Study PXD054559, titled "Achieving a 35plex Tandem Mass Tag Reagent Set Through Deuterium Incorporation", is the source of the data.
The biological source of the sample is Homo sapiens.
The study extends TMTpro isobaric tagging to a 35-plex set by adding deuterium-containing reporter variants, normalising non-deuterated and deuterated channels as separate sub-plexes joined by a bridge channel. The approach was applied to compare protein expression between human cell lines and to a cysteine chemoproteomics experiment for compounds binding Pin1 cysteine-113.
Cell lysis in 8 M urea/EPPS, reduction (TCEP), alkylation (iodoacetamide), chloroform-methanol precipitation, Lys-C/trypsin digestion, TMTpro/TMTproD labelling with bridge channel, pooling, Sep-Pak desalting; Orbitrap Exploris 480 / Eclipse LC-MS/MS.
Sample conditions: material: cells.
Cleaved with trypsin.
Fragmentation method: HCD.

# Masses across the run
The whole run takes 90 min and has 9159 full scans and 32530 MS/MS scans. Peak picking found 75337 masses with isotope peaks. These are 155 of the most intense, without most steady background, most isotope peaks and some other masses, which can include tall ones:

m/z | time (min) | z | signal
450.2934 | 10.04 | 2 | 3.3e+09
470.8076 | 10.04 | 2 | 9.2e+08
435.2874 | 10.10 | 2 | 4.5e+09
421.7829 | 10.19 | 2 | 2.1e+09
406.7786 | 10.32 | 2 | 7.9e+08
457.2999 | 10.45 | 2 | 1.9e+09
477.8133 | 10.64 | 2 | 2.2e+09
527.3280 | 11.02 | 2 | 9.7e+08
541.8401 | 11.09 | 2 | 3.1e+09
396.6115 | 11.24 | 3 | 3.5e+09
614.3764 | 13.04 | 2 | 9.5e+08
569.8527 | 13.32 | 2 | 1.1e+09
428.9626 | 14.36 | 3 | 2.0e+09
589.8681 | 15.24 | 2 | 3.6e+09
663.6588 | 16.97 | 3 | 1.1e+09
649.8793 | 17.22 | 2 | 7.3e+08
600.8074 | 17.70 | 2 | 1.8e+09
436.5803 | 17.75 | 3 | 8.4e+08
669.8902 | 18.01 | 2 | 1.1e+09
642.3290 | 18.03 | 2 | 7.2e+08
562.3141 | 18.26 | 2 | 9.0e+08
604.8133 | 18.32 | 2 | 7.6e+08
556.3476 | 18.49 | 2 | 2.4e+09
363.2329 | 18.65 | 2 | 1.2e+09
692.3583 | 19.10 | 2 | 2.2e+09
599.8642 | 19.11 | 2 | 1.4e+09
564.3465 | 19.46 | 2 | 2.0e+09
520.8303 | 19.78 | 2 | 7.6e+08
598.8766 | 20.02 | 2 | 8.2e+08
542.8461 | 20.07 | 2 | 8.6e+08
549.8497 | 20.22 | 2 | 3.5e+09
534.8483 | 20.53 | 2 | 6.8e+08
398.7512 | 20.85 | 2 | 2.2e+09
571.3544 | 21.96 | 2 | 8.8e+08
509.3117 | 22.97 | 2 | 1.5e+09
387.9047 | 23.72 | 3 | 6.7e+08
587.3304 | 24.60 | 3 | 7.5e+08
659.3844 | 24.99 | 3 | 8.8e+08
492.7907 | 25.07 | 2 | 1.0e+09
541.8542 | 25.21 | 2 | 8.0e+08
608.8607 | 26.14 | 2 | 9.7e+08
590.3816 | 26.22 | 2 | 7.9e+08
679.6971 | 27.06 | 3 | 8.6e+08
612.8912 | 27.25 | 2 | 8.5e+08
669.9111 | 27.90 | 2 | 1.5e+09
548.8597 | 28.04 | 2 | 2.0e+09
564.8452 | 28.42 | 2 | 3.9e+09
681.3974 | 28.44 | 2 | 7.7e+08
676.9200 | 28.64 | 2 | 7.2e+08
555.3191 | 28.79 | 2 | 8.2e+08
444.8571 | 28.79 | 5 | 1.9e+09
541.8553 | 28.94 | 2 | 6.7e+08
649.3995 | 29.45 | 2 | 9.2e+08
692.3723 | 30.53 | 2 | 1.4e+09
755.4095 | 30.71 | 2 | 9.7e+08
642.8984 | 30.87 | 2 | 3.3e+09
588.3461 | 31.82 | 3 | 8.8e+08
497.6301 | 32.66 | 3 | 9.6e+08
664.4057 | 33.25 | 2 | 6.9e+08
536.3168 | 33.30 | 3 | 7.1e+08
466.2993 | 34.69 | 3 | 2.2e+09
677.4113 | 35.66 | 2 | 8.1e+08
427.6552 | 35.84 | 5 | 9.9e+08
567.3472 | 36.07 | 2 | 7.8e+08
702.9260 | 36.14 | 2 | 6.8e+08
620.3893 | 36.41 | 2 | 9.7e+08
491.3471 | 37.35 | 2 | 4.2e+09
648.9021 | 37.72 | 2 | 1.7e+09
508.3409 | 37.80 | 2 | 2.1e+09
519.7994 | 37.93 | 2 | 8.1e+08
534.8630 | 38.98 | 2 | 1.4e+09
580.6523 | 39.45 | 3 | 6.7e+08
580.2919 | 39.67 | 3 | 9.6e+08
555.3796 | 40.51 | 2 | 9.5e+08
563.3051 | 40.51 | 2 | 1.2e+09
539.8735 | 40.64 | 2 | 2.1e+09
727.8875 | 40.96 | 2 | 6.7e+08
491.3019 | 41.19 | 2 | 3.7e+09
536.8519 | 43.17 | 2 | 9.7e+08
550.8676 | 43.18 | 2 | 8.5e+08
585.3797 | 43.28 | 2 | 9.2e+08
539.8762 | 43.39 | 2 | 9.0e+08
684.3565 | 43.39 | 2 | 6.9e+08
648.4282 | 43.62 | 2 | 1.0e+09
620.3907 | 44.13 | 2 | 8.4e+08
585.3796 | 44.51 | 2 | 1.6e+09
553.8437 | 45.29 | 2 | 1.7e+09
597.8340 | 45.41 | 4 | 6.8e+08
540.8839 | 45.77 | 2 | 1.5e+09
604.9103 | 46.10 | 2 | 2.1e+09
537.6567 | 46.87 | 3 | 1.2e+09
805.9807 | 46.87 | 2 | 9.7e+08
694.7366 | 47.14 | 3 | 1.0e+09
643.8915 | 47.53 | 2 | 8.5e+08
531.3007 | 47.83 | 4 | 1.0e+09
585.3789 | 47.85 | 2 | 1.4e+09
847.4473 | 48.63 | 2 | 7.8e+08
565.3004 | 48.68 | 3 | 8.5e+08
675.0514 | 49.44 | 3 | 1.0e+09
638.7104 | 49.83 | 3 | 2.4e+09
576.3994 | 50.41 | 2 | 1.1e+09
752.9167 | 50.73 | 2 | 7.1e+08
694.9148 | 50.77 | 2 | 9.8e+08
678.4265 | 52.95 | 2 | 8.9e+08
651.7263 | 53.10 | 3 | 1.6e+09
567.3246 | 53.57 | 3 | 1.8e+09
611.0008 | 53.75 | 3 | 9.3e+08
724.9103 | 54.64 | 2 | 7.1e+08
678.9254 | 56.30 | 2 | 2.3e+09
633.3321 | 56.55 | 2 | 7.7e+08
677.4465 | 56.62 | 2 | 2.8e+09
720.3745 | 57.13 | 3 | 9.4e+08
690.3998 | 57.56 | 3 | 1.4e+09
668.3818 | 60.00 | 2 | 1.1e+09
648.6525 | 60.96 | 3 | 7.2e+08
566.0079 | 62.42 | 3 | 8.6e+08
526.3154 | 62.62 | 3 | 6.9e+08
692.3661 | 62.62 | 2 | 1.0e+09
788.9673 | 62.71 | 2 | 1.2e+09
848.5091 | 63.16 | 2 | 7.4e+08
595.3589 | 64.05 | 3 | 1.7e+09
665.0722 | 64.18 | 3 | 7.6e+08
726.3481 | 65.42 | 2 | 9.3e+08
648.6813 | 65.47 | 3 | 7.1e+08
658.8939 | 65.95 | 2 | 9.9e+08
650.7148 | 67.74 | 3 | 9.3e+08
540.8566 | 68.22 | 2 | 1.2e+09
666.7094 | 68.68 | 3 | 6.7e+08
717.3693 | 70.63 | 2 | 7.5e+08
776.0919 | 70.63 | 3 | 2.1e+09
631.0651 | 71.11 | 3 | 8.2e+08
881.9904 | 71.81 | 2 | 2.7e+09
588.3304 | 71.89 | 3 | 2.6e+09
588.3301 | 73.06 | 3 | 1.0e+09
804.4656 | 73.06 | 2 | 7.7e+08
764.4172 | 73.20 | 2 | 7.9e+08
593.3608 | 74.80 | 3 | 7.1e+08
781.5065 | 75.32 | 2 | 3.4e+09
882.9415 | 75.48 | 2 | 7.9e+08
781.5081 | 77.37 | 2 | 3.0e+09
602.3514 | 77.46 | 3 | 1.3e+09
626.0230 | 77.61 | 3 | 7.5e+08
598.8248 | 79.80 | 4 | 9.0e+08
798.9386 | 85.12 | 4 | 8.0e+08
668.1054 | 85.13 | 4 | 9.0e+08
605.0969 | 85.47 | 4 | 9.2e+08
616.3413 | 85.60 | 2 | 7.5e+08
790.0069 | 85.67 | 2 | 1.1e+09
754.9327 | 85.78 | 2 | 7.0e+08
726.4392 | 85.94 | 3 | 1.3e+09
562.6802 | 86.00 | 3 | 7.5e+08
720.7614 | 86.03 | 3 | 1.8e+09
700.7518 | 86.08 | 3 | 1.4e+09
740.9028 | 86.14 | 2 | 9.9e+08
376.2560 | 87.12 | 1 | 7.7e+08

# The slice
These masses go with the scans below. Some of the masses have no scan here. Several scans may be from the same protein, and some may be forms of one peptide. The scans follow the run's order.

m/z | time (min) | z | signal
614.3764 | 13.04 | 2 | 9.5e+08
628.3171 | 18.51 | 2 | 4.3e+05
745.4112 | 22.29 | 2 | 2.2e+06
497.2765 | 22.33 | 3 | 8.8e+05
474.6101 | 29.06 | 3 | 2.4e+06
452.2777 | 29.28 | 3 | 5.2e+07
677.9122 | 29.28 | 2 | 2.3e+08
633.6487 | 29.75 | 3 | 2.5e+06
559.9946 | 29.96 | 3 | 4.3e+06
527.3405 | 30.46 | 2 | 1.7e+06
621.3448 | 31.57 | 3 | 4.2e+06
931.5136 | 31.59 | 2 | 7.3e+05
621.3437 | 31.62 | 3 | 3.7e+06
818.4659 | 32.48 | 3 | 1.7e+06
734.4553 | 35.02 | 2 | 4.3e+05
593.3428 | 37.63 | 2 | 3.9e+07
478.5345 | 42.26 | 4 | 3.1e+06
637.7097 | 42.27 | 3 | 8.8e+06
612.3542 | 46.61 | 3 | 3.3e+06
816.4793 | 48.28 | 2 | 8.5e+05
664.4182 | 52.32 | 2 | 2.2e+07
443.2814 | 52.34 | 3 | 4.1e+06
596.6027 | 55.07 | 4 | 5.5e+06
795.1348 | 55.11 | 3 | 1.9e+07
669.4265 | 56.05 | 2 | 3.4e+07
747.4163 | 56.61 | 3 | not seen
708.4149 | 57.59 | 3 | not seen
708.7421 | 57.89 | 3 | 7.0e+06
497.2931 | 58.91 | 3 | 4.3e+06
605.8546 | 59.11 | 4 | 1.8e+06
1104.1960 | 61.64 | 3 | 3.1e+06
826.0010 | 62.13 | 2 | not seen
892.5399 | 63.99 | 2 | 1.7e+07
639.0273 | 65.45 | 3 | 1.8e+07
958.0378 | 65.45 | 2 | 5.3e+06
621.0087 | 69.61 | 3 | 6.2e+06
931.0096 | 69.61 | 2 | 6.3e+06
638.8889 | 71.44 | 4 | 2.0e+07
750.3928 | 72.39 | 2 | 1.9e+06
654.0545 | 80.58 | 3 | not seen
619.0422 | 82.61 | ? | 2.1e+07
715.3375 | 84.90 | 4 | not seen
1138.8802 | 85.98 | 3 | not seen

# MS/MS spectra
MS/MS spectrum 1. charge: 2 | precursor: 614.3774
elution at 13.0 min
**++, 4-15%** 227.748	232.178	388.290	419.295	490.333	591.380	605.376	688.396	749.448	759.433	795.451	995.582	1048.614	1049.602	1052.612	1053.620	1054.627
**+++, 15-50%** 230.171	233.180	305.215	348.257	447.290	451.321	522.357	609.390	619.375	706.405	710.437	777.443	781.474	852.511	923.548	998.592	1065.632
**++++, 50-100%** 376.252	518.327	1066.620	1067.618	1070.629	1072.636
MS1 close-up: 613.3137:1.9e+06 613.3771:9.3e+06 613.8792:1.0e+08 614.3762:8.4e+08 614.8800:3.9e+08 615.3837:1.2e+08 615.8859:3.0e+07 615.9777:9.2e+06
Matched peaks:
- y1+, 451.321
- y2+, 522.357
- y3+, 609.390
- y4+, 710.437
- y5+, 781.474
- y6+, 852.511
- b1+, 376.252
- b2+, 447.290
- b3+, 518.327
- b4+, 619.375
- b5+, 706.405
- b6+, 777.443
- y3-H2O+, 591.380
- b5-H2O+, 688.396
- b6-H2O+, 759.433
- a1+, 348.257
- a2+, 419.295
- a3+, 490.333
- a6+, 749.448
- parent-H2O++, 605.376
- cleaved tag, 305.215
Candidates:
* (tmtpro)-AAATSAK(tmtpro) | 0.90

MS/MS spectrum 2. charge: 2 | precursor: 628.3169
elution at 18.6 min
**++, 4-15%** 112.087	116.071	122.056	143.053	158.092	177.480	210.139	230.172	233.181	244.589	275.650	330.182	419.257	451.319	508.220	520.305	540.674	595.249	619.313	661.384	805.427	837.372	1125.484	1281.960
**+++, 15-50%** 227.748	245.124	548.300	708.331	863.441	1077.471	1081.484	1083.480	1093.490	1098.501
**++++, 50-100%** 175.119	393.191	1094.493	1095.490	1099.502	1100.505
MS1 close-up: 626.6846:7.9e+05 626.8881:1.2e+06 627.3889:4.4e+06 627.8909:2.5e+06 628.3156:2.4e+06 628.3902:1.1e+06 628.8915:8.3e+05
Matched peaks:
- y1+, 175.119
- y3+, 393.191
- y4+, 508.220
- y5+, 595.249
- y6+, 708.331
- y7+, 837.372
- b1+, 419.257
- b2+, 548.300
- b3+, 661.384
- b5+, 863.441
- y1-NH3+, 158.092
- y2-NH3+, 245.124
- a2+, 520.305
- parent-H2O++, 619.313
- immonium R-NH3, 112.087
Candidates:
* (tmtpro)-NELSDMSR | 0.99

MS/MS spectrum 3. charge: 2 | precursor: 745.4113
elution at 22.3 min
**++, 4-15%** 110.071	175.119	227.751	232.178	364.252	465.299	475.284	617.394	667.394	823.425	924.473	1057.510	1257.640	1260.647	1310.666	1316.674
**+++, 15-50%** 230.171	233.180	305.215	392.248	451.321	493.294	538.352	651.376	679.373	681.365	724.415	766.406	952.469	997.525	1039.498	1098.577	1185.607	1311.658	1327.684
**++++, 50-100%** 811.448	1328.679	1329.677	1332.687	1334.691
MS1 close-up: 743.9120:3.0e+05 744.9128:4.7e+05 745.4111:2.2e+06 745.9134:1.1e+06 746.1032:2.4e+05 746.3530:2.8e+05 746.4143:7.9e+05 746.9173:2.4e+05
Matched peaks:
- y1+, 451.321
- y2+, 538.352
- y3+, 667.394
- y4+, 724.415
- y5+, 811.448
- y6+, 997.525
- y7+, 1098.577
- b1+, 392.248
- b2+, 493.294
- b3+, 679.373
- b4+, 766.406
- b5+, 823.425
- b6+, 952.469
- b7+, 1039.498
- b2-H2O+, 475.284
- a1+, 364.252
- a2+, 465.299
- a3+, 651.376
- a6+, 924.473
- cleaved tag, 305.215
Candidates:
* (tmtpro)-STWSGESK(tmtpro) | 0.99

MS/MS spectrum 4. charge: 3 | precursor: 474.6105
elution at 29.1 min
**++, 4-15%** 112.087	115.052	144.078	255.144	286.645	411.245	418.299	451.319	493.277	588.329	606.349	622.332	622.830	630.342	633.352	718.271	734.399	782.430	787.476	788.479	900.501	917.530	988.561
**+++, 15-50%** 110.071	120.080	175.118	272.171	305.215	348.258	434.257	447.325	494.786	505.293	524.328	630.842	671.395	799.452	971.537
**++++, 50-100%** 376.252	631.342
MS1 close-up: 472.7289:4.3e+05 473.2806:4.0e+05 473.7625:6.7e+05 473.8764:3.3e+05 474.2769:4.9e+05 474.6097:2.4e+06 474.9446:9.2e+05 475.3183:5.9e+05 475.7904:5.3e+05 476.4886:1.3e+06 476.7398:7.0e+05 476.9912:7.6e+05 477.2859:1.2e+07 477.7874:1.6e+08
Matched peaks:
- y1+, 175.118
- y2+, 272.171
- y7+, 917.530
- y8+, 988.561
- y8++, 494.786
- b1+, 434.257
- b2+, 505.293
- b4+, 734.399
- y2-NH3+, 255.144
- y3-NH3+, 411.245
- y4-NH3+, 524.328
- y5-NH3+, 671.395
- y6-NH3+, 799.452
- y7-NH3+, 900.501
- y8-NH3+, 971.537
- b3-H2O+, 588.329
- immonium R-NH3, 112.087
- immonium F, 120.080
- cleaved tag, 305.215
Candidates:
* (tmtpro)-EATQFLRPR | 0.99

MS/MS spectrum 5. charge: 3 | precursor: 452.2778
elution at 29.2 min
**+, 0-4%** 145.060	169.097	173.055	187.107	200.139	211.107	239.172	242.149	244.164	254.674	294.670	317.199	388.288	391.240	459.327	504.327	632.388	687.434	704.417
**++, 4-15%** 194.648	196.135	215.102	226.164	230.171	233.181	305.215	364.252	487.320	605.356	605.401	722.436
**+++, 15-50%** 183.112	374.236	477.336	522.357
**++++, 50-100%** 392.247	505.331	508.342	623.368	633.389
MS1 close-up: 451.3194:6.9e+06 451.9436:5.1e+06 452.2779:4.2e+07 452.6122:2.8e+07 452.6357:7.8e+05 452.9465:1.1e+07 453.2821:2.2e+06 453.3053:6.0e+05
Matched peaks:
- y1++, 226.164
- y2+, 508.342
- y2++, 254.674
- y3+, 623.368
- y4+, 722.436
- b1+, 392.247
- b2+, 505.331
- b3+, 633.389
- y3-H2O+, 605.356
- b2-H2O+, 487.320
- a1+, 364.252
- a2+, 477.336
- a3+, 605.401
- internal-DG-CO, 145.060
- internal-DG, 173.055
- internal-VD-CO, 187.107
- internal-VD, 215.102
- internal-IQ, 242.149
- cleaved tag, 305.215
Candidates:
* (tmtpro)-SIQVDGK(tmtpro) | 0.99

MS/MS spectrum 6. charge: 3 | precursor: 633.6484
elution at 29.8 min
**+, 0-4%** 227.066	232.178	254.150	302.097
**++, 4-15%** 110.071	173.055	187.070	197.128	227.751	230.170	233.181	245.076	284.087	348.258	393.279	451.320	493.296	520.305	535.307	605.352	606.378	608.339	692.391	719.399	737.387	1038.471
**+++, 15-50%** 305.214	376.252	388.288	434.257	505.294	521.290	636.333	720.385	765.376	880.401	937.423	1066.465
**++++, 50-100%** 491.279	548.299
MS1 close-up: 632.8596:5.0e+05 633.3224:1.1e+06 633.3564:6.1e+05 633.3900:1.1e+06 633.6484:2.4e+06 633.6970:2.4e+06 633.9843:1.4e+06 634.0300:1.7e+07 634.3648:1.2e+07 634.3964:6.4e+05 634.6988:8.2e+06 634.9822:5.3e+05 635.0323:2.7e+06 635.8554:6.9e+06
Matched peaks:
- y1+, 451.320
- y3+, 605.352
- y4+, 720.385
- b1+, 434.257
- b2+, 505.294
- b3+, 636.333
- b4+, 765.376
- b5+, 880.401
- b6+, 937.423
- b7+, 1066.465
- a3+, 608.339
- a7+, 1038.471
- internal-EDG-H2O, 284.087
- internal-EDG, 302.097
- cleaved tag, 305.214
Candidates:
* (tmtpro)-EAMEDGEIDGN(-nh3)K(tmtpro) | 0.70

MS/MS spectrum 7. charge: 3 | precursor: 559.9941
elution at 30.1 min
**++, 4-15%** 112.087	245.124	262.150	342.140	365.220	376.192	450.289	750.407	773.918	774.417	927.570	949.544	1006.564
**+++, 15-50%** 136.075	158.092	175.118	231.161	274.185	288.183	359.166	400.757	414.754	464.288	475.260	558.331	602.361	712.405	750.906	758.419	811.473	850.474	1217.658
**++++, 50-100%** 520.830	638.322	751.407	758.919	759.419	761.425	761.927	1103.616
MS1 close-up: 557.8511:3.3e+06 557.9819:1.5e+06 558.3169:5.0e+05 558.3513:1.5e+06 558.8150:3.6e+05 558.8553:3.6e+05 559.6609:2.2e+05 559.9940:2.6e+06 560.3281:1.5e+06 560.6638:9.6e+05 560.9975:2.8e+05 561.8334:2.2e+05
Matched peaks:
- y1+, 175.118
- y2+, 262.150
- y3+, 376.192
- y4+, 475.260
- y5+, 638.322
- y6+, 751.407
- y7+, 850.474
- y8+, 949.544
- y9+, 1006.564
- y10+, 1103.616
- y11+, 1217.658
- b1++, 231.161
- b2++, 288.183
- b4++, 365.220
- b5++, 414.754
- b6+, 927.570
- b6++, 464.288
- b7++, 520.830
- b8++, 602.361
- y1-NH3+, 158.092
- y2-NH3+, 245.124
- y3-NH3+, 359.166
- b2-NH3+, 558.331
- b4-NH3+, 712.405
- b5-NH3+, 811.473
- immonium R-NH3, 112.087
- immonium Y, 136.075
Candidates:
* (tmtpro)-RNPGVVIYVNSR | 0.99

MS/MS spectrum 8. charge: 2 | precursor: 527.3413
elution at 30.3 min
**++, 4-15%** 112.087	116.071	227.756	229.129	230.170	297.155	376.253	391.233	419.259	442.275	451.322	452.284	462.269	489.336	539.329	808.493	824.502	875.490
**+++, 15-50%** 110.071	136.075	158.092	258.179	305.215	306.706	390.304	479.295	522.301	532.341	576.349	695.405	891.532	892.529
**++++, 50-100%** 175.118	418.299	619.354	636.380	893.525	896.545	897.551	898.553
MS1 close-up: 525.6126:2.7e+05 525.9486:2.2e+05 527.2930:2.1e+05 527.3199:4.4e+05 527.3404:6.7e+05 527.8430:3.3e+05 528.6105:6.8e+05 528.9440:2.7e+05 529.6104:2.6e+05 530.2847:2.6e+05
Matched peaks:
- y1+, 175.118
- y4+, 442.275
- y5+, 539.329
- y6+, 636.380
- b1+, 418.299
- y1-NH3+, 158.092
- y2-NH3+, 229.129
- y5-NH3+, 522.301
- y6-NH3+, 619.354
- a1+, 390.304
- internal-PPPV, 391.233
- internal-PPPVA, 462.269
- immonium R-NH3, 112.087
- cleaved tag, 305.215
Candidates:
* (tmtpro)-LPPPVAR | 0.85

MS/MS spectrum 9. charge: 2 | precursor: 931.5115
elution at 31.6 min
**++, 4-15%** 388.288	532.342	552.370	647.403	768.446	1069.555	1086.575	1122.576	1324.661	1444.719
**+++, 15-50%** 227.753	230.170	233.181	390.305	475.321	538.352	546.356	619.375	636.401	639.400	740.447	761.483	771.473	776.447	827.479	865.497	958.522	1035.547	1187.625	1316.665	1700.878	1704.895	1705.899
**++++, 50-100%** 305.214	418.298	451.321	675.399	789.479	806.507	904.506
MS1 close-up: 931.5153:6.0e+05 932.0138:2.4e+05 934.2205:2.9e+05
Matched peaks:
- y1+, 451.321
- y2+, 538.352
- y3+, 639.400
- y4+, 740.447
- y5+, 827.479
- y6+, 958.522
- y7+, 1086.575
- y8+, 1187.625
- y9+, 1316.665
- y10+, 1444.719
- b1+, 418.298
- b2+, 546.356
- b3+, 675.399
- b4+, 776.447
- b5+, 904.506
- b6+, 1035.547
- b7+, 1122.576
- b9+, 1324.661
- y7-NH3+, 1069.555
- a1+, 390.305
- a3+, 647.403
- cleaved tag, 305.214
Candidates:
* (tmtpro)-LQETQMSTTSK(tmtpro) | 0.99

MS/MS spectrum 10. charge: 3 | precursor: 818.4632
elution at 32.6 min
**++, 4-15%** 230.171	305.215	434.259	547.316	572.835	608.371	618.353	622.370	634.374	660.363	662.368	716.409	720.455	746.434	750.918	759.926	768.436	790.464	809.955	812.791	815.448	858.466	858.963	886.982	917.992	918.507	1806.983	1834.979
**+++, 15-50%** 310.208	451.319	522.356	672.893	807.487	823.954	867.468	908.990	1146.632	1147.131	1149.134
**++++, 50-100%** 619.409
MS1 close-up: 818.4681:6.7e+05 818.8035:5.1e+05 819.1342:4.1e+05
Matched peaks:
- y1+, 451.319
- y2+, 522.356
- y3+, 619.409
- y3++, 310.208
- y4+, 720.455
- y5+, 807.487
- b1+, 434.259
- b8++, 572.835
- b9++, 622.370
- b10++, 672.893
- b11++, 716.409
- b12++, 759.926
- b13++, 823.954
- b14++, 867.468
- b15+, 1834.979
- b15++, 917.992
- y5-NH3+, 790.464
- b3-NH3+, 660.363
- b12-H2O++, 750.918
- b13-NH3++, 815.448
- b14-H2O++, 858.466
- b14-NH3++, 858.963
- b15-H2O++, 908.990
- a15+, 1806.983
- parent-NH3+++, 812.791
- cleaved tag, 305.215
Candidates:
* (tmtpro)-ESRPGLVTVTSSQSTPAK(tmtpro) | 0.99

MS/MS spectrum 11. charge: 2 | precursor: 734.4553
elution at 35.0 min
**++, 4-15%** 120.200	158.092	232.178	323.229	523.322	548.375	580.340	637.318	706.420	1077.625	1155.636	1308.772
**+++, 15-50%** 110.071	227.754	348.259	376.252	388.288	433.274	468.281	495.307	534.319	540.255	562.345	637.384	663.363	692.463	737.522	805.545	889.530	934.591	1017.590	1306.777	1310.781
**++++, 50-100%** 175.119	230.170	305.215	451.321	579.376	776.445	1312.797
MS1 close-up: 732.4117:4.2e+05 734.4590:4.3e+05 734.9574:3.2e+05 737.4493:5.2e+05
Matched peaks:
- y1+, 451.321
- y2+, 579.376
- y3+, 692.463
- y4+, 805.545
- y5+, 934.591
- b1+, 433.274
- b2+, 534.319
- b3+, 663.363
- b4+, 776.445
- b5+, 889.530
- b6+, 1017.590
- y2-NH3+, 562.345
- cleaved tag, 305.215
Candidates:
* (tmtpro)-QTELIQK(tmtpro) | 0.99

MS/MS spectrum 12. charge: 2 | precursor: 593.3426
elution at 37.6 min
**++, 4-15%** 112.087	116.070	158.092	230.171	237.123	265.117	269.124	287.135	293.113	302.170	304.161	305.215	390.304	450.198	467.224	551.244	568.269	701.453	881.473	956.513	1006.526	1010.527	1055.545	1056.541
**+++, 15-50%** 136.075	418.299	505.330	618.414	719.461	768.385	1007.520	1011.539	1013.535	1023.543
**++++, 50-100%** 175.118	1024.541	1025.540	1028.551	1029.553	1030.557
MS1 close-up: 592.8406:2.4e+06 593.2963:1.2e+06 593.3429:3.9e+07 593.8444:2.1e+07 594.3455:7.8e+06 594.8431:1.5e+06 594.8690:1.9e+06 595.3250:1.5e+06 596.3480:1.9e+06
Matched peaks:
- y1+, 175.118
- y2+, 304.161
- y3+, 467.224
- y4+, 568.269
- y6+, 768.385
- b1+, 418.299
- b2+, 505.330
- b3+, 618.414
- b4+, 719.461
- y1-NH3+, 158.092
- y2-NH3+, 287.135
- y3-NH3+, 450.198
- y4-NH3+, 551.244
- b4-H2O+, 701.453
- a1+, 390.304
- internal-SLT, 302.170
- immonium R-NH3, 112.087
- immonium Y, 136.075
- cleaved tag, 305.215
Candidates:
* (tmtpro)-LSLTYER | 0.99

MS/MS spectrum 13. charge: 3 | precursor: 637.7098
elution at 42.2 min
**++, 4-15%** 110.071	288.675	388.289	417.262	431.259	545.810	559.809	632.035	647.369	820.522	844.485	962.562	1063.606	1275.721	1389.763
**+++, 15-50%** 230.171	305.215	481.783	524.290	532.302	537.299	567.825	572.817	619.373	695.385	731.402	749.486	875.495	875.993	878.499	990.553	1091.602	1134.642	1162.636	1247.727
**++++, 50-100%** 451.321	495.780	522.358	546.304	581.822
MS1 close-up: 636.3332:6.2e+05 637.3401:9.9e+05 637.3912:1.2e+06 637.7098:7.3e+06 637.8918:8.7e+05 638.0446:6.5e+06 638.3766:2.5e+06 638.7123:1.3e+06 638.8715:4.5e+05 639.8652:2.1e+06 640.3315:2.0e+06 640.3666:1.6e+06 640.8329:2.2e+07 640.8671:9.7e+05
Matched peaks:
- y1+, 451.321
- y2+, 522.358
- y4+, 749.486
- y5+, 820.522
- b2++, 288.675
- b5++, 431.259
- b6+, 990.553
- b6++, 495.780
- b7+, 1091.602
- b7++, 546.304
- b8+, 1162.636
- b8++, 581.822
- b9+, 1275.721
- b10+, 1389.763
- b10++, 695.385
- y3-NH3+, 619.373
- b4-NH3+, 731.402
- b5-NH3+, 844.485
- b7-H2O++, 537.299
- b8-H2O++, 572.817
- a6+, 962.562
- a7+, 1063.606
- a8+, 1134.642
- a9+, 1247.727
- parent-NH3+++, 632.035
- cleaved tag, 305.215
Candidates:
* (tmtpro)-RDTALETALNAK(tmtpro) | 0.99

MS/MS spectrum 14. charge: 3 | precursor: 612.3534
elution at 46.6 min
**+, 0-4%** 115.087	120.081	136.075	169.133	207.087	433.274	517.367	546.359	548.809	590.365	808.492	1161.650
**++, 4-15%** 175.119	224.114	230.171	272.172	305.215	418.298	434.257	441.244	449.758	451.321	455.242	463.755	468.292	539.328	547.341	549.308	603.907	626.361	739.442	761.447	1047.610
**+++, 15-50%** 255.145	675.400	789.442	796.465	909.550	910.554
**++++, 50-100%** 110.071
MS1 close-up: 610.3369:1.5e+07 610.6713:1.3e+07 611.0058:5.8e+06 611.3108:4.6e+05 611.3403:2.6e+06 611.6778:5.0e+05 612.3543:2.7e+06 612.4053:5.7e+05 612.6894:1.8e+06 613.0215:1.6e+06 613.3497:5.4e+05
Matched peaks:
- y1+, 175.119
- y2+, 272.172
- y4+, 468.292
- y5+, 539.328
- y6+, 626.361
- y7+, 739.442
- y8+, 796.465
- y9+, 909.550
- b1+, 434.257
- b2+, 547.341
- b3+, 675.400
- b4+, 789.442
- b5++, 463.755
- b7++, 548.809
- y2-NH3+, 255.145
- b5-NH3++, 455.242
- a4+, 761.447
- immonium H, 110.071
- cleaved tag, 305.215
Candidates:
* (tmtpro)-ELQNHLGLSAPVPR | 0.99

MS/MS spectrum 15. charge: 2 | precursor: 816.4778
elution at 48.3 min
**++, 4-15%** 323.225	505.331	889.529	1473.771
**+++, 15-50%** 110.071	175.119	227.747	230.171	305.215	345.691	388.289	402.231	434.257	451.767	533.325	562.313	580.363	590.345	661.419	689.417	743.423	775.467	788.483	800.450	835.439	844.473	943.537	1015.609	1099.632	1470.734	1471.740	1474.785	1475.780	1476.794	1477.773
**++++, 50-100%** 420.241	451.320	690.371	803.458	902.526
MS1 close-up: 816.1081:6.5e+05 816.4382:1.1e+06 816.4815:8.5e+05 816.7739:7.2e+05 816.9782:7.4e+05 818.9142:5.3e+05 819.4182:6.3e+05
Matched peaks:
- y1+, 451.320
- y2+, 580.363
- y3+, 743.423
- y4+, 844.473
- y5+, 943.537
- y7+, 1099.632
- b1+, 420.241
- b2+, 533.325
- b3+, 590.345
- b4+, 689.417
- b5+, 788.483
- b6+, 889.529
- a2+, 505.331
- a4+, 661.419
- cleaved tag, 305.215
Candidates:
* (tmtpro)-DIGVVTYEK(tmtpro) | 0.99

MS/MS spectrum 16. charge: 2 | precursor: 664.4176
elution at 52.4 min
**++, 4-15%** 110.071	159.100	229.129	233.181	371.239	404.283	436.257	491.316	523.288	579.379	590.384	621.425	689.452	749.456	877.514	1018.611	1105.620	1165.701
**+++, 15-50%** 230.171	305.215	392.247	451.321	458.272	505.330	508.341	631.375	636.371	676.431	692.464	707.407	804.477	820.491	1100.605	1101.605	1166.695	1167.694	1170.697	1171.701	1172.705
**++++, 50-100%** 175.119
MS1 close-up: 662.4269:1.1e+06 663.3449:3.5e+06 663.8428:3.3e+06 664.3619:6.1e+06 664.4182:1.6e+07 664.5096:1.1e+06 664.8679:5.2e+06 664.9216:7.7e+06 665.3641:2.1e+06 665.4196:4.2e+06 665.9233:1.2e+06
Matched peaks:
- y1+, 451.321
- y2+, 508.341
- y3+, 621.425
- y4+, 692.464
- b1+, 392.247
- b2+, 505.330
- b3+, 636.371
- b4+, 707.407
- b5+, 820.491
- b6+, 877.514
- y2-NH3+, 491.316
- cleaved tag, 305.215
Candidates:
* (tmtpro)-SLMAIGK(tmtpro) | 0.99

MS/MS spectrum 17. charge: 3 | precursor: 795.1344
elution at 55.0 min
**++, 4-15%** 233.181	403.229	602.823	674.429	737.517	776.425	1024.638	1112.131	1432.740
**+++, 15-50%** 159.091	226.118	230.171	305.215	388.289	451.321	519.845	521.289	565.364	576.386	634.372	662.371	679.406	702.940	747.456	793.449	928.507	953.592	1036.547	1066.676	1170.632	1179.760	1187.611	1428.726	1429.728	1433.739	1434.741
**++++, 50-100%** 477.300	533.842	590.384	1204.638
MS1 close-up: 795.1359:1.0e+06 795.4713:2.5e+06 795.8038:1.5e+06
Matched peaks:
- y1+, 451.321
- y2+, 565.364
- y3+, 679.406
- y4+, 793.449
- y6+, 1036.547
- y8+, 1204.638
- y8++, 602.823
- b1+, 737.517
- b3+, 953.592
- b3++, 477.300
- b4+, 1066.676
- b4++, 533.842
- b5+, 1179.760
- b5++, 590.384
- b7++, 674.429
- b8++, 702.940
- y4-NH3+, 776.425
- y8-NH3+, 1187.611
- internal-PAG, 226.118
- immonium W, 159.091
- cleaved tag, 305.215
Candidates:
* (tmtpro)-K(tmtpro)SELLPAGWNNNK(tmtpro) | 0.99

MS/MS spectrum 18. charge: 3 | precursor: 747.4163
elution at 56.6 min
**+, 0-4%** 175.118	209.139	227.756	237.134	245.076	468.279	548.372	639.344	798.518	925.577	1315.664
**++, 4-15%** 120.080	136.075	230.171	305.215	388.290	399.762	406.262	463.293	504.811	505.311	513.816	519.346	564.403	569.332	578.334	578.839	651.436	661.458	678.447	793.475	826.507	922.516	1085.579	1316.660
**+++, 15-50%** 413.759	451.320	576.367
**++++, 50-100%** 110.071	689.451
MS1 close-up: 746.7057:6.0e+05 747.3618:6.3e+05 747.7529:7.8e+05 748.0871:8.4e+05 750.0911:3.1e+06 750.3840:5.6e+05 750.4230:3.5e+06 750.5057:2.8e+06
Matched peaks:
- y1+, 451.320
- y2+, 564.403
- y3+, 678.447
- y4+, 793.475
- y5+, 922.516
- y6+, 1085.579
- y8+, 1315.664
- b1+, 406.262
- b2+, 519.346
- b3+, 576.367
- b4+, 689.451
- b5+, 826.507
- b5++, 413.759
- b6+, 925.577
- b6++, 463.293
- b7++, 513.816
- b8++, 578.334
- b7-H2O++, 504.811
- b8-H2O++, 569.332
- a3+, 548.372
- a4+, 661.458
- a5+, 798.518
- internal-HV-CO, 209.139
- internal-HV, 237.134
- internal-ED, 245.076
- immonium H, 110.071
- immonium Y, 136.075
- cleaved tag, 305.215
- b7-H2O++ isotope, 505.311
- b8++ isotope, 578.839
- y8+ isotope, 1316.660
Candidates:
* (tmtpro)-TIGLHVTEYEDNLK(tmtpro) | 0.99

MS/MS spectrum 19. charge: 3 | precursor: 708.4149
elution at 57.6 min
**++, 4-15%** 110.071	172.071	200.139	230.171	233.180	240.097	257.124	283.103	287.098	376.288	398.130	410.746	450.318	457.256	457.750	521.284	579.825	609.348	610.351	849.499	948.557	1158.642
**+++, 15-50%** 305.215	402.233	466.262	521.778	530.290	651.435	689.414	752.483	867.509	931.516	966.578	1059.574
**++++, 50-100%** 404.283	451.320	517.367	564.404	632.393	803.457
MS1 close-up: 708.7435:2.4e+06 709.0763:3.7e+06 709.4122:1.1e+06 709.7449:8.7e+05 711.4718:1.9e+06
Matched peaks:
- y1+, 451.320
- y2+, 564.404
- y3+, 651.435
- y4+, 752.483
- y5+, 867.509
- y6+, 966.578
- b1+, 404.283
- b2+, 517.367
- y5-H2O+, 849.499
- a1+, 376.288
- internal-NG, 172.071
- internal-QQ, 257.124
- cleaved tag, 305.215
Candidates:
* (tmtpro)-VLNGNQQVVDTSLK(tmtpro) | 0.99

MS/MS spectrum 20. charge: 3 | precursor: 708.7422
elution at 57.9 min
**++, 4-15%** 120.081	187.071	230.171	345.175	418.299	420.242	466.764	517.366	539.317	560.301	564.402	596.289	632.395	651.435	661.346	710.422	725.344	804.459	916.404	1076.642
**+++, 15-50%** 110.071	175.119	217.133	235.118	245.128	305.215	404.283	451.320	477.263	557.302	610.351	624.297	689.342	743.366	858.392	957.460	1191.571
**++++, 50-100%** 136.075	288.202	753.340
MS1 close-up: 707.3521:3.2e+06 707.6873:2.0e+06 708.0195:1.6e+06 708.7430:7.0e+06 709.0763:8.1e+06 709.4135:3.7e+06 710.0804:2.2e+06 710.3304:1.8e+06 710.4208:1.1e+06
Relative to scan 19, the neutral mass is about 0.98 Da heavier. Recurring here: that scan's b1+, b2+, y1+, y2+ and y3+.
Matched peaks:
- y1+, 451.320
- y2+, 564.402
- y3+, 651.435
- b1+, 404.283
- b2+, 517.366
- b3+, 632.395
- cleaved tag, 305.215
Candidates:
* (tmtpro)-VLN(deam)GNQQVVDTSLK(tmtpro) | 0.70

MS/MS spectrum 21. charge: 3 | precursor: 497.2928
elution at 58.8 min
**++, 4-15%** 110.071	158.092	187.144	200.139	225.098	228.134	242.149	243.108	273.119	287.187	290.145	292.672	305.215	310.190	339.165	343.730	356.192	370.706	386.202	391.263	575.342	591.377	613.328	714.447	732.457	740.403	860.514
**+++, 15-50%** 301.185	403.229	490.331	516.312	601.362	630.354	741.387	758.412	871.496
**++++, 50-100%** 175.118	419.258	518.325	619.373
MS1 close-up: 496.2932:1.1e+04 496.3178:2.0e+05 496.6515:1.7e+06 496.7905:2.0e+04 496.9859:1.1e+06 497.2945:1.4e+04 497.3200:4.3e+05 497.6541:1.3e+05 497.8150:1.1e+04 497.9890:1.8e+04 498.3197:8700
Matched peaks:
- y1+, 175.118
- y2+, 290.145
- y3+, 403.229
- y4+, 516.312
- y5+, 630.354
- y6+, 758.412
- y7+, 871.496
- b1+, 419.258
- b2+, 518.325
- b3+, 619.373
- b4+, 732.457
- b5+, 860.514
- y1-NH3+, 158.092
- y2-NH3+, 273.119
- y3-NH3+, 386.202
- y5-NH3+, 613.328
- y6-H2O+, 740.403
- y6-NH3+, 741.387
- y6-H2O++, 370.706
- b3-H2O+, 601.362
- b4-H2O+, 714.447
- a1+, 391.263
- a2+, 490.331
- a3+, 591.377
- internal-NI-CO, 200.139
- internal-NI, 228.134
- internal-LQ, 242.149
- internal-QN, 243.108
- internal-LQN, 356.192
- cleaved tag, 305.215
Candidates:
* (tmtpro)-NVTLQNIIDR | 0.99

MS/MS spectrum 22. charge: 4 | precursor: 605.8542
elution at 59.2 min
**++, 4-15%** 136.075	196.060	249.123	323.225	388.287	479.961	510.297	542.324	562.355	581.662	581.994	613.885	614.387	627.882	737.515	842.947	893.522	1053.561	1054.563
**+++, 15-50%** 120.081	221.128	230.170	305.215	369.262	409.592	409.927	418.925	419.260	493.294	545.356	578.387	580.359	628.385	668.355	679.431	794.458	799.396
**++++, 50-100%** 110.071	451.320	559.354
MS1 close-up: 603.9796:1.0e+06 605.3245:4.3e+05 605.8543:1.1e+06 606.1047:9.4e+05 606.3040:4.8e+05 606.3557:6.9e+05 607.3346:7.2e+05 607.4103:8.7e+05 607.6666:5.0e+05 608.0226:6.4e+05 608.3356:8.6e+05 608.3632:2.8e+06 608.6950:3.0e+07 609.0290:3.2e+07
Matched peaks:
- y1+, 451.320
- y2+, 580.359
- y3+, 679.431
- y4+, 794.458
- y5+, 893.522
- y6+, 1053.561
- b1+, 737.515
- b1++, 369.262
- b4++, 559.354
- b5++, 627.882
- b5+++, 418.925
- y2-H2O+, 562.355
- immonium H, 110.071
- cleaved tag, 305.215
- b5+++ isotope, 419.260
- b5++ isotope, 628.385
- y6+ isotope, 1054.563
Candidates:
* (tmtpro)-K(tmtpro)PPWHLC(cam)VDVEK(tmtpro) | 0.99

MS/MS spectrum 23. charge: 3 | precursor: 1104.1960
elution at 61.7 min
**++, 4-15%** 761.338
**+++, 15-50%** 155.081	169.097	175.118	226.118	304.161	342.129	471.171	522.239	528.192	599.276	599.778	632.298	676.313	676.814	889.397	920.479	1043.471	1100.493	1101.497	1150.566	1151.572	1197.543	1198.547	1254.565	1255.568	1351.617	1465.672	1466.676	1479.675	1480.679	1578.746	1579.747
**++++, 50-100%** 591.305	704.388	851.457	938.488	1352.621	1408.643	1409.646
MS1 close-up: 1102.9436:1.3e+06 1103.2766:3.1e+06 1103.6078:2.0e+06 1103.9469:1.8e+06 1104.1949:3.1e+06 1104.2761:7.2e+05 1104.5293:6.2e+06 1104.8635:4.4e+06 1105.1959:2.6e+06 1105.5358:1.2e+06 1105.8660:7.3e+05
Matched peaks:
- y1+, 175.118
- y2+, 304.161
- y6+, 632.298
- y7+, 761.338
- y9+, 889.397
- y11+, 1043.471
- y11++, 522.239
- y12+, 1100.493
- y13+, 1197.543
- y13++, 599.276
- y14+, 1254.565
- y15+, 1351.617
- y15++, 676.313
- y17+, 1479.675
- y18+, 1578.746
- b3+, 591.305
- b4+, 704.388
- b5+, 851.457
- b6+, 938.488
- b8+, 1150.566
- b10+, 1408.643
- b11+, 1465.672
- y30-NH3++, 1409.646
- b6-H2O+, 920.479
- internal-GP, 155.081
- internal-PA, 169.097
- internal-GPA, 226.118
- internal-PDE, 342.129
- internal-PDEE, 471.171
- internal-PDEEG, 528.192
- y13++ isotope, 599.778
- y15++ isotope, 676.814
- y12+ isotope, 1101.497
- b8+ isotope, 1151.572
- y13+ isotope, 1198.547
- y14+ isotope, 1255.568
- y15+ isotope, 1352.621
- b11+ isotope, 1466.676
- y17+ isotope, 1480.679
- y18+ isotope, 1579.747
Candidates:
* (tmtpro)-GNDLFSPDEEGPAVVAGPGPGPGGAEGAAEER | 0.99

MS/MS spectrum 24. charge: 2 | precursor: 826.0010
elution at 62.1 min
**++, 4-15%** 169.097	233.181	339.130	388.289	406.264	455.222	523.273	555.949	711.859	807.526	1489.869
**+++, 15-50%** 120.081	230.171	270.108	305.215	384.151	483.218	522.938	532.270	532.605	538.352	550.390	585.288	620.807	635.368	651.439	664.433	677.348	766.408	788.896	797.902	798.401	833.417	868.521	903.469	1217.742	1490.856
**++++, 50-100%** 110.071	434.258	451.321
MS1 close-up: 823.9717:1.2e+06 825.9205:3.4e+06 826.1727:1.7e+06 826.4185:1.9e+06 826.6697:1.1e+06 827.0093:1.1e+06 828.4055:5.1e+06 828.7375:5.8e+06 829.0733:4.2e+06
Matched peaks:
- y1+, 451.321
- y2+, 538.352
- y3+, 651.439
- y5+, 807.526
- y9+, 1217.742
- b1+, 434.258
- a1+, 406.264
- cleaved tag, 305.215
Candidates:
* (tmtpro)-EPALEGVLSK(tmtpro) | 0.99

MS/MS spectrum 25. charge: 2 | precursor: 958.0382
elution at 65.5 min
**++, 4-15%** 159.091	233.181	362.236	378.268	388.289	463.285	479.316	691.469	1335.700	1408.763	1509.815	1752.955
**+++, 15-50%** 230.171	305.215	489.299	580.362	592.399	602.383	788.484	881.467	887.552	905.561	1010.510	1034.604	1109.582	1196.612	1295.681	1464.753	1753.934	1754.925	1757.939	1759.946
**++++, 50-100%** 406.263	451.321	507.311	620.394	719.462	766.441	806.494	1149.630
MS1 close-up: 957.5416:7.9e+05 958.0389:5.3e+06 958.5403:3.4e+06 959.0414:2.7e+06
Matched peaks:
- y1+, 451.321
- y2+, 580.362
- y3+, 766.441
- y4+, 881.467
- y5+, 1010.510
- y6+, 1109.582
- y7+, 1196.612
- y8+, 1295.681
- y9+, 1408.763
- y10+, 1509.815
- b1+, 406.263
- b2+, 507.311
- b3+, 620.394
- b4+, 719.462
- b5+, 806.494
- b6+, 905.561
- b7+, 1034.604
- b8+, 1149.630
- b9+, 1335.700
- b10+, 1464.753
- b2-H2O+, 489.299
- b3-H2O+, 602.383
- b5-H2O+, 788.484
- b6-H2O+, 887.552
- a1+, 378.268
- a2+, 479.316
- a3+, 592.399
- a4+, 691.469
- immonium W, 159.091
- cleaved tag, 305.215
Candidates:
* (tmtpro)-TTIVSVEDWEK(tmtpro) | 0.99

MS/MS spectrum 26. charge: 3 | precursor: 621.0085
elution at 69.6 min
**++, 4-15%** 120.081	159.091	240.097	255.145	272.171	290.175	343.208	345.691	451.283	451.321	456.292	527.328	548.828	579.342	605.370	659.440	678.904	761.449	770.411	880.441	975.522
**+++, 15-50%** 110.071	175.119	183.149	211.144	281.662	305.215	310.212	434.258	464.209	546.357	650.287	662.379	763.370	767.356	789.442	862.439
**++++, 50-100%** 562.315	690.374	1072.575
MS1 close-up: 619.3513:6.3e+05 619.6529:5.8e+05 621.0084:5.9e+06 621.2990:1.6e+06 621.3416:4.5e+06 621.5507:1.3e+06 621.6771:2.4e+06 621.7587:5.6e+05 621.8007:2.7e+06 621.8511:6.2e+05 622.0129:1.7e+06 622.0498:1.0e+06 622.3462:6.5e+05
Matched peaks:
- y1+, 175.119
- y4+, 464.209
- y5+, 650.287
- y6+, 763.370
- y7+, 862.439
- y8+, 975.522
- y9+, 1072.575
- b1+, 434.258
- b2+, 562.315
- b3+, 690.374
- b4+, 789.442
- a3+, 662.379
- a4+, 761.449
- internal-PL-CO, 183.149
- internal-PL, 211.144
- internal-VPL, 310.212
- immonium W, 159.091
- cleaved tag, 305.215
Candidates:
* (tmtpro)-EQQVPLVLWSSDR | 0.99

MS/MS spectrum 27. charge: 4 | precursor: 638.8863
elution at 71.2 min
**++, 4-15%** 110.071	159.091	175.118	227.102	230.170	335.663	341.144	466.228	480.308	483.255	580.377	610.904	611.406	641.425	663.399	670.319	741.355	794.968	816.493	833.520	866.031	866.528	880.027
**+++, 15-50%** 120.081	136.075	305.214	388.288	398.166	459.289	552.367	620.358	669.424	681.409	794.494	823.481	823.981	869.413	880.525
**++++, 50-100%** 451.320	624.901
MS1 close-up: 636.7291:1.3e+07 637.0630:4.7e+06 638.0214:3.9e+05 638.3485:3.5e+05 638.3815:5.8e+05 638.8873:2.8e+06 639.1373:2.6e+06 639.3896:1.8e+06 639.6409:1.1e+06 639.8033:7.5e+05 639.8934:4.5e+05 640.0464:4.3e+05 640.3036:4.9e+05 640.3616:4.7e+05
Matched peaks:
- y1+, 451.320
- y2+, 552.367
- y3+, 681.409
- y4+, 794.494
- b2+, 459.289
- b4+, 669.424
- b5+, 816.493
- b6++, 624.901
- b9++, 794.968
- b10++, 823.481
- b11++, 880.027
- y3-H2O+, 663.399
- a4+, 641.425
- internal-PE, 227.102
- internal-PEN, 341.144
- internal-PENG, 398.166
- internal-FK(tmtpro), 580.377
- immonium F, 120.081
- cleaved tag, 305.214
- b10++ isotope, 823.981
Candidates:
* (tmtpro)-PGPLFK(tmtpro)PENGLLETK(tmtpro) | 0.99

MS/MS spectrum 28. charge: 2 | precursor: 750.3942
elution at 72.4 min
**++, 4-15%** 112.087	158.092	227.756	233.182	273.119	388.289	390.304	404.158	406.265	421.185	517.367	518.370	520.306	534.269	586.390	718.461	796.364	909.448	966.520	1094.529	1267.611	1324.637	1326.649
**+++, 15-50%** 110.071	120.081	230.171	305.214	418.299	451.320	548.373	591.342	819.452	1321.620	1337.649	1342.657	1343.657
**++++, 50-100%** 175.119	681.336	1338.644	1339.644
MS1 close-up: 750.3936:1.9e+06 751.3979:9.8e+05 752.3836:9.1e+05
Matched peaks:
- y1+, 175.119
- y3+, 421.185
- y4+, 534.269
- y5+, 681.336
- y6+, 796.364
- y7+, 909.448
- y9+, 1094.529
- b1+, 406.265
- b2+, 520.306
- b3+, 591.342
- b5+, 819.452
- b6+, 966.520
- y1-NH3+, 158.092
- y2-NH3+, 273.119
- y3-NH3+, 404.158
- immonium R-NH3, 112.087
- immonium F, 120.081
- cleaved tag, 305.214
Candidates:
* (tmtpro)-TNAIDFLMDR | 0.99

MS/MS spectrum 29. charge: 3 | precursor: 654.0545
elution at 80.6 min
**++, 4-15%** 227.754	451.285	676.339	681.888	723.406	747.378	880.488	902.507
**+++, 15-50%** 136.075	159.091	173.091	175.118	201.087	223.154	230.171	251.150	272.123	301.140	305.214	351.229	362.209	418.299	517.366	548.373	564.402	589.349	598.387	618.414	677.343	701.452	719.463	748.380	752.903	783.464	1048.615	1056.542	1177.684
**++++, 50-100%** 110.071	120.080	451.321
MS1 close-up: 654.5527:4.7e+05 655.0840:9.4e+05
Matched peaks:
- y1+, 451.321
- y2+, 598.387
- y4+, 783.464
- b3+, 723.406
- b3++, 362.209
- b7+, 1177.684
- b7++, 589.349
- b9++, 681.888
- y5-H2O+, 880.488
- immonium F, 120.080
- cleaved tag, 305.214
Candidates:
* (tmtpro)-RFDLLLDGQFK(tmtpro) | 0.90

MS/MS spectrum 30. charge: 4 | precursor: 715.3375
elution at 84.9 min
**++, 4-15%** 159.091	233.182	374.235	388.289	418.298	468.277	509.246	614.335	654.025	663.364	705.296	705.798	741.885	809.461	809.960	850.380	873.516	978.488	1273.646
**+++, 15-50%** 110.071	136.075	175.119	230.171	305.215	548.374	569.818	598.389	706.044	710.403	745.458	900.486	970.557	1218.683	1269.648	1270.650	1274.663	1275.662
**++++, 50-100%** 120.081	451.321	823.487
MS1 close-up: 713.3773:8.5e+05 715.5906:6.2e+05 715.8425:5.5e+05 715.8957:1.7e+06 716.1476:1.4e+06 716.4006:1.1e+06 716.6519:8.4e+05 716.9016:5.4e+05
Matched peaks:
- y1+, 175.119
- y5+, 509.246
- b1+, 468.277
- b3+, 710.403
- b4+, 823.487
- b5+, 970.557
- y10-CH4SO+, 850.380
- immonium F, 120.081
- immonium Y, 136.075
- cleaved tag, 305.215
Candidates:
* (tmtpro)-YIELFLNSTPGGGSGM(ox)GGSGM(ox)GGYGR | 0.60

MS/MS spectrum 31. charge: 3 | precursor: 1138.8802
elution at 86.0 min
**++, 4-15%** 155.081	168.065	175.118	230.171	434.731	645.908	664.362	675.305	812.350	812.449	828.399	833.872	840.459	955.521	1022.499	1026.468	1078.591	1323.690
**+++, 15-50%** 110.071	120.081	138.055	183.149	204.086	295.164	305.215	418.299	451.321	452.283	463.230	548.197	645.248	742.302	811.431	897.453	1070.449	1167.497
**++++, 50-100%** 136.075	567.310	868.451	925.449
Matched peaks:
- y2+, 295.164
- y9+, 1070.449
- y10+, 1167.497
- b1+, 452.283
- b2+, 567.310
- b3+, 664.362
- b4+, 811.431
- b5+, 868.451
- b7+, 1078.591
- b10+, 1323.690
- a5+, 840.459
- internal-GP, 155.081
- internal-PDHL, 463.230
- internal-PGYDD, 548.197
- internal-PPGYDD, 645.248
- immonium H, 110.071
- immonium F, 120.081
- immonium Y, 136.075
- cleaved tag, 305.215
Candidates:
* (tmtpro)-FDPFGPIGTSPPGPNPDHLPPPGYDDMYL | 0.90

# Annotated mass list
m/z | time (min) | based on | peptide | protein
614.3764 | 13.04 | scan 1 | (tmtpro)-AAATSAK(tmtpro) | NCL
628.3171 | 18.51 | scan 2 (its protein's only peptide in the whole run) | (tmtpro)-NELSDMSR | HIP1 (rests on one peptide)
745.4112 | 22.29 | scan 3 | (tmtpro)-STWSGESK(tmtpro) | NCL
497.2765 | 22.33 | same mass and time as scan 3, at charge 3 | (tmtpro)-STWSGESK(tmtpro) | NCL
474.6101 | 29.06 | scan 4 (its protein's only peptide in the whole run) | (tmtpro)-EATQFLRPR | GAS6 (rests on one peptide)
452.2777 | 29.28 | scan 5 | (tmtpro)-SIQVDGK(tmtpro) | RAB11B (or a close relative)
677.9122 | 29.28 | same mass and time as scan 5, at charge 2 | (tmtpro)-SIQVDGK(tmtpro) | RAB11B (or a close relative)
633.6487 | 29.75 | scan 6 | (tmtpro)-EAMEDGEIDGN(-nh3)K(tmtpro) (uncertain) | NCL, if the peptide is right
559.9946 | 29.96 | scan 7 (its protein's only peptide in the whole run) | (tmtpro)-RNPGVVIYVNSR | MRPL43 (or a close relative) (rests on one peptide)
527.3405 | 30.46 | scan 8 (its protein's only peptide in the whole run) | (tmtpro)-LPPPVAR | APC (rests on one peptide)
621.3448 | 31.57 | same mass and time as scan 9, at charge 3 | (tmtpro)-LQETQMSTTSK(tmtpro) | CUX1
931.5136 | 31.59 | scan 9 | (tmtpro)-LQETQMSTTSK(tmtpro) | CUX1
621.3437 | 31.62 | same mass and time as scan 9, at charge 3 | (tmtpro)-LQETQMSTTSK(tmtpro) | CUX1
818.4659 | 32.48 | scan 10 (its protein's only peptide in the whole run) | (tmtpro)-ESRPGLVTVTSSQSTPAK(tmtpro) | DTL (rests on one peptide)
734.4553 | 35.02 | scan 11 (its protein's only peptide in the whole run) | (tmtpro)-QTELIQK(tmtpro) | CNTLN (rests on one peptide)
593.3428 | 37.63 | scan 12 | (tmtpro)-LSLTYER | ATP6AP1
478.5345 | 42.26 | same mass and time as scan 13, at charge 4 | (tmtpro)-RDTALETALNAK(tmtpro) | SMARCA4
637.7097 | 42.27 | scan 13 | (tmtpro)-RDTALETALNAK(tmtpro) | SMARCA4
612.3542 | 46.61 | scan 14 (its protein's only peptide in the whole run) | (tmtpro)-ELQNHLGLSAPVPR | CHD9 (rests on one peptide)
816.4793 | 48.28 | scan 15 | (tmtpro)-DIGVVTYEK(tmtpro) | HELB
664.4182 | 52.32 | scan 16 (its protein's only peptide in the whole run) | (tmtpro)-SLMAIGK(tmtpro) | PI4KB (rests on one peptide)
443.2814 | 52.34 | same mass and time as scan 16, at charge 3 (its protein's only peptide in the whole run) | (tmtpro)-SLMAIGK(tmtpro) | PI4KB (rests on one peptide)
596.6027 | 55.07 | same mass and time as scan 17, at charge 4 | (tmtpro)-K(tmtpro)SELLPAGWNNNK(tmtpro) | PSMF1
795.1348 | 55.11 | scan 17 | (tmtpro)-K(tmtpro)SELLPAGWNNNK(tmtpro) | PSMF1
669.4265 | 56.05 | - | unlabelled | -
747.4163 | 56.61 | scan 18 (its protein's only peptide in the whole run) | (tmtpro)-TIGLHVTEYEDNLK(tmtpro) | ETFDH (rests on one peptide)
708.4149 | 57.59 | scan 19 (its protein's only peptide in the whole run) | (tmtpro)-VLNGNQQVVDTSLK(tmtpro) | NUFIP2 (rests on one peptide)
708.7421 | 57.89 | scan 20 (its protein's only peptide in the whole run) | (tmtpro)-VLN(deam)GNQQVVDTSLK(tmtpro) (uncertain) | NUFIP2, if the peptide is right (rests on one peptide)
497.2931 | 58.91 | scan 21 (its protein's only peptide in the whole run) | (tmtpro)-NVTLQNIIDR | MID1 (or a close relative) (rests on one peptide)
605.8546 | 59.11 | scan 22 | (tmtpro)-K(tmtpro)PPWHLC(cam)VDVEK(tmtpro) | HELB
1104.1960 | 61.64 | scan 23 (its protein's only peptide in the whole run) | (tmtpro)-GNDLFSPDEEGPAVVAGPGPGPGGAEGAAEER | MSX2 (rests on one peptide)
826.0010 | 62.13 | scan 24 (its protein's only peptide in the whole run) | (tmtpro)-EPALEGVLSK(tmtpro) | OSBPL10 (rests on one peptide)
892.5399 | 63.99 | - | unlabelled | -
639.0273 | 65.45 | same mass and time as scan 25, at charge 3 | (tmtpro)-TTIVSVEDWEK(tmtpro) | RNF123
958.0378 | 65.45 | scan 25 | (tmtpro)-TTIVSVEDWEK(tmtpro) | RNF123
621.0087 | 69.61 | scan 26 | (tmtpro)-EQQVPLVLWSSDR | ATP6AP1
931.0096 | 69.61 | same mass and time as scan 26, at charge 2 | (tmtpro)-EQQVPLVLWSSDR | ATP6AP1
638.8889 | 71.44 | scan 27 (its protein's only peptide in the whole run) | (tmtpro)-PGPLFK(tmtpro)PENGLLETK(tmtpro) | PROS1 (rests on one peptide)
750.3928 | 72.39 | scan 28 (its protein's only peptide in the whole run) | (tmtpro)-TNAIDFLMDR | UGGT2 (rests on one peptide)
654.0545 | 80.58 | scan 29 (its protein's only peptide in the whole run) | (tmtpro)-RFDLLLDGQFK(tmtpro) | LIPT1 (rests on one peptide)
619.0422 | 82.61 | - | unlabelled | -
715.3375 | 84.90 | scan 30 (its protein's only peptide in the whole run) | (tmtpro)-YIELFLNSTPGGGSGM(ox)GGSGM(ox)GGYGR (uncertain) | HNRNPH3, if the peptide is right (rests on one peptide)
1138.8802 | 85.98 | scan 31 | (tmtpro)-FDPFGPIGTSPPGPNPDHLPPPGYDDMYL | PSMF1

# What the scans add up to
- Scans 1 and 3: 2 peptides of Nucleolin (NCL, P19338). These scans cover residues 56-62 and 479-486 of its 710 residues. Scan 6 may belong here too.
- Scans 12 and 26: 2 peptides of V-type proton ATPase subunit S1 (ATP6AP1, Q15904). These scans cover residues 42-54 and 309-315 of its 470 residues.
- Scans 15 and 22: 2 peptides of DNA helicase B (HELB, Q8NG08). These scans cover residues 340-348 and 373-384 of its 1087 residues.
- Scans 17 and 31: 2 peptides of Proteasome inhibitor PI31 subunit (PSMF1, Q92530). These scans cover residues 50-62 and 243-271 of its 271 residues.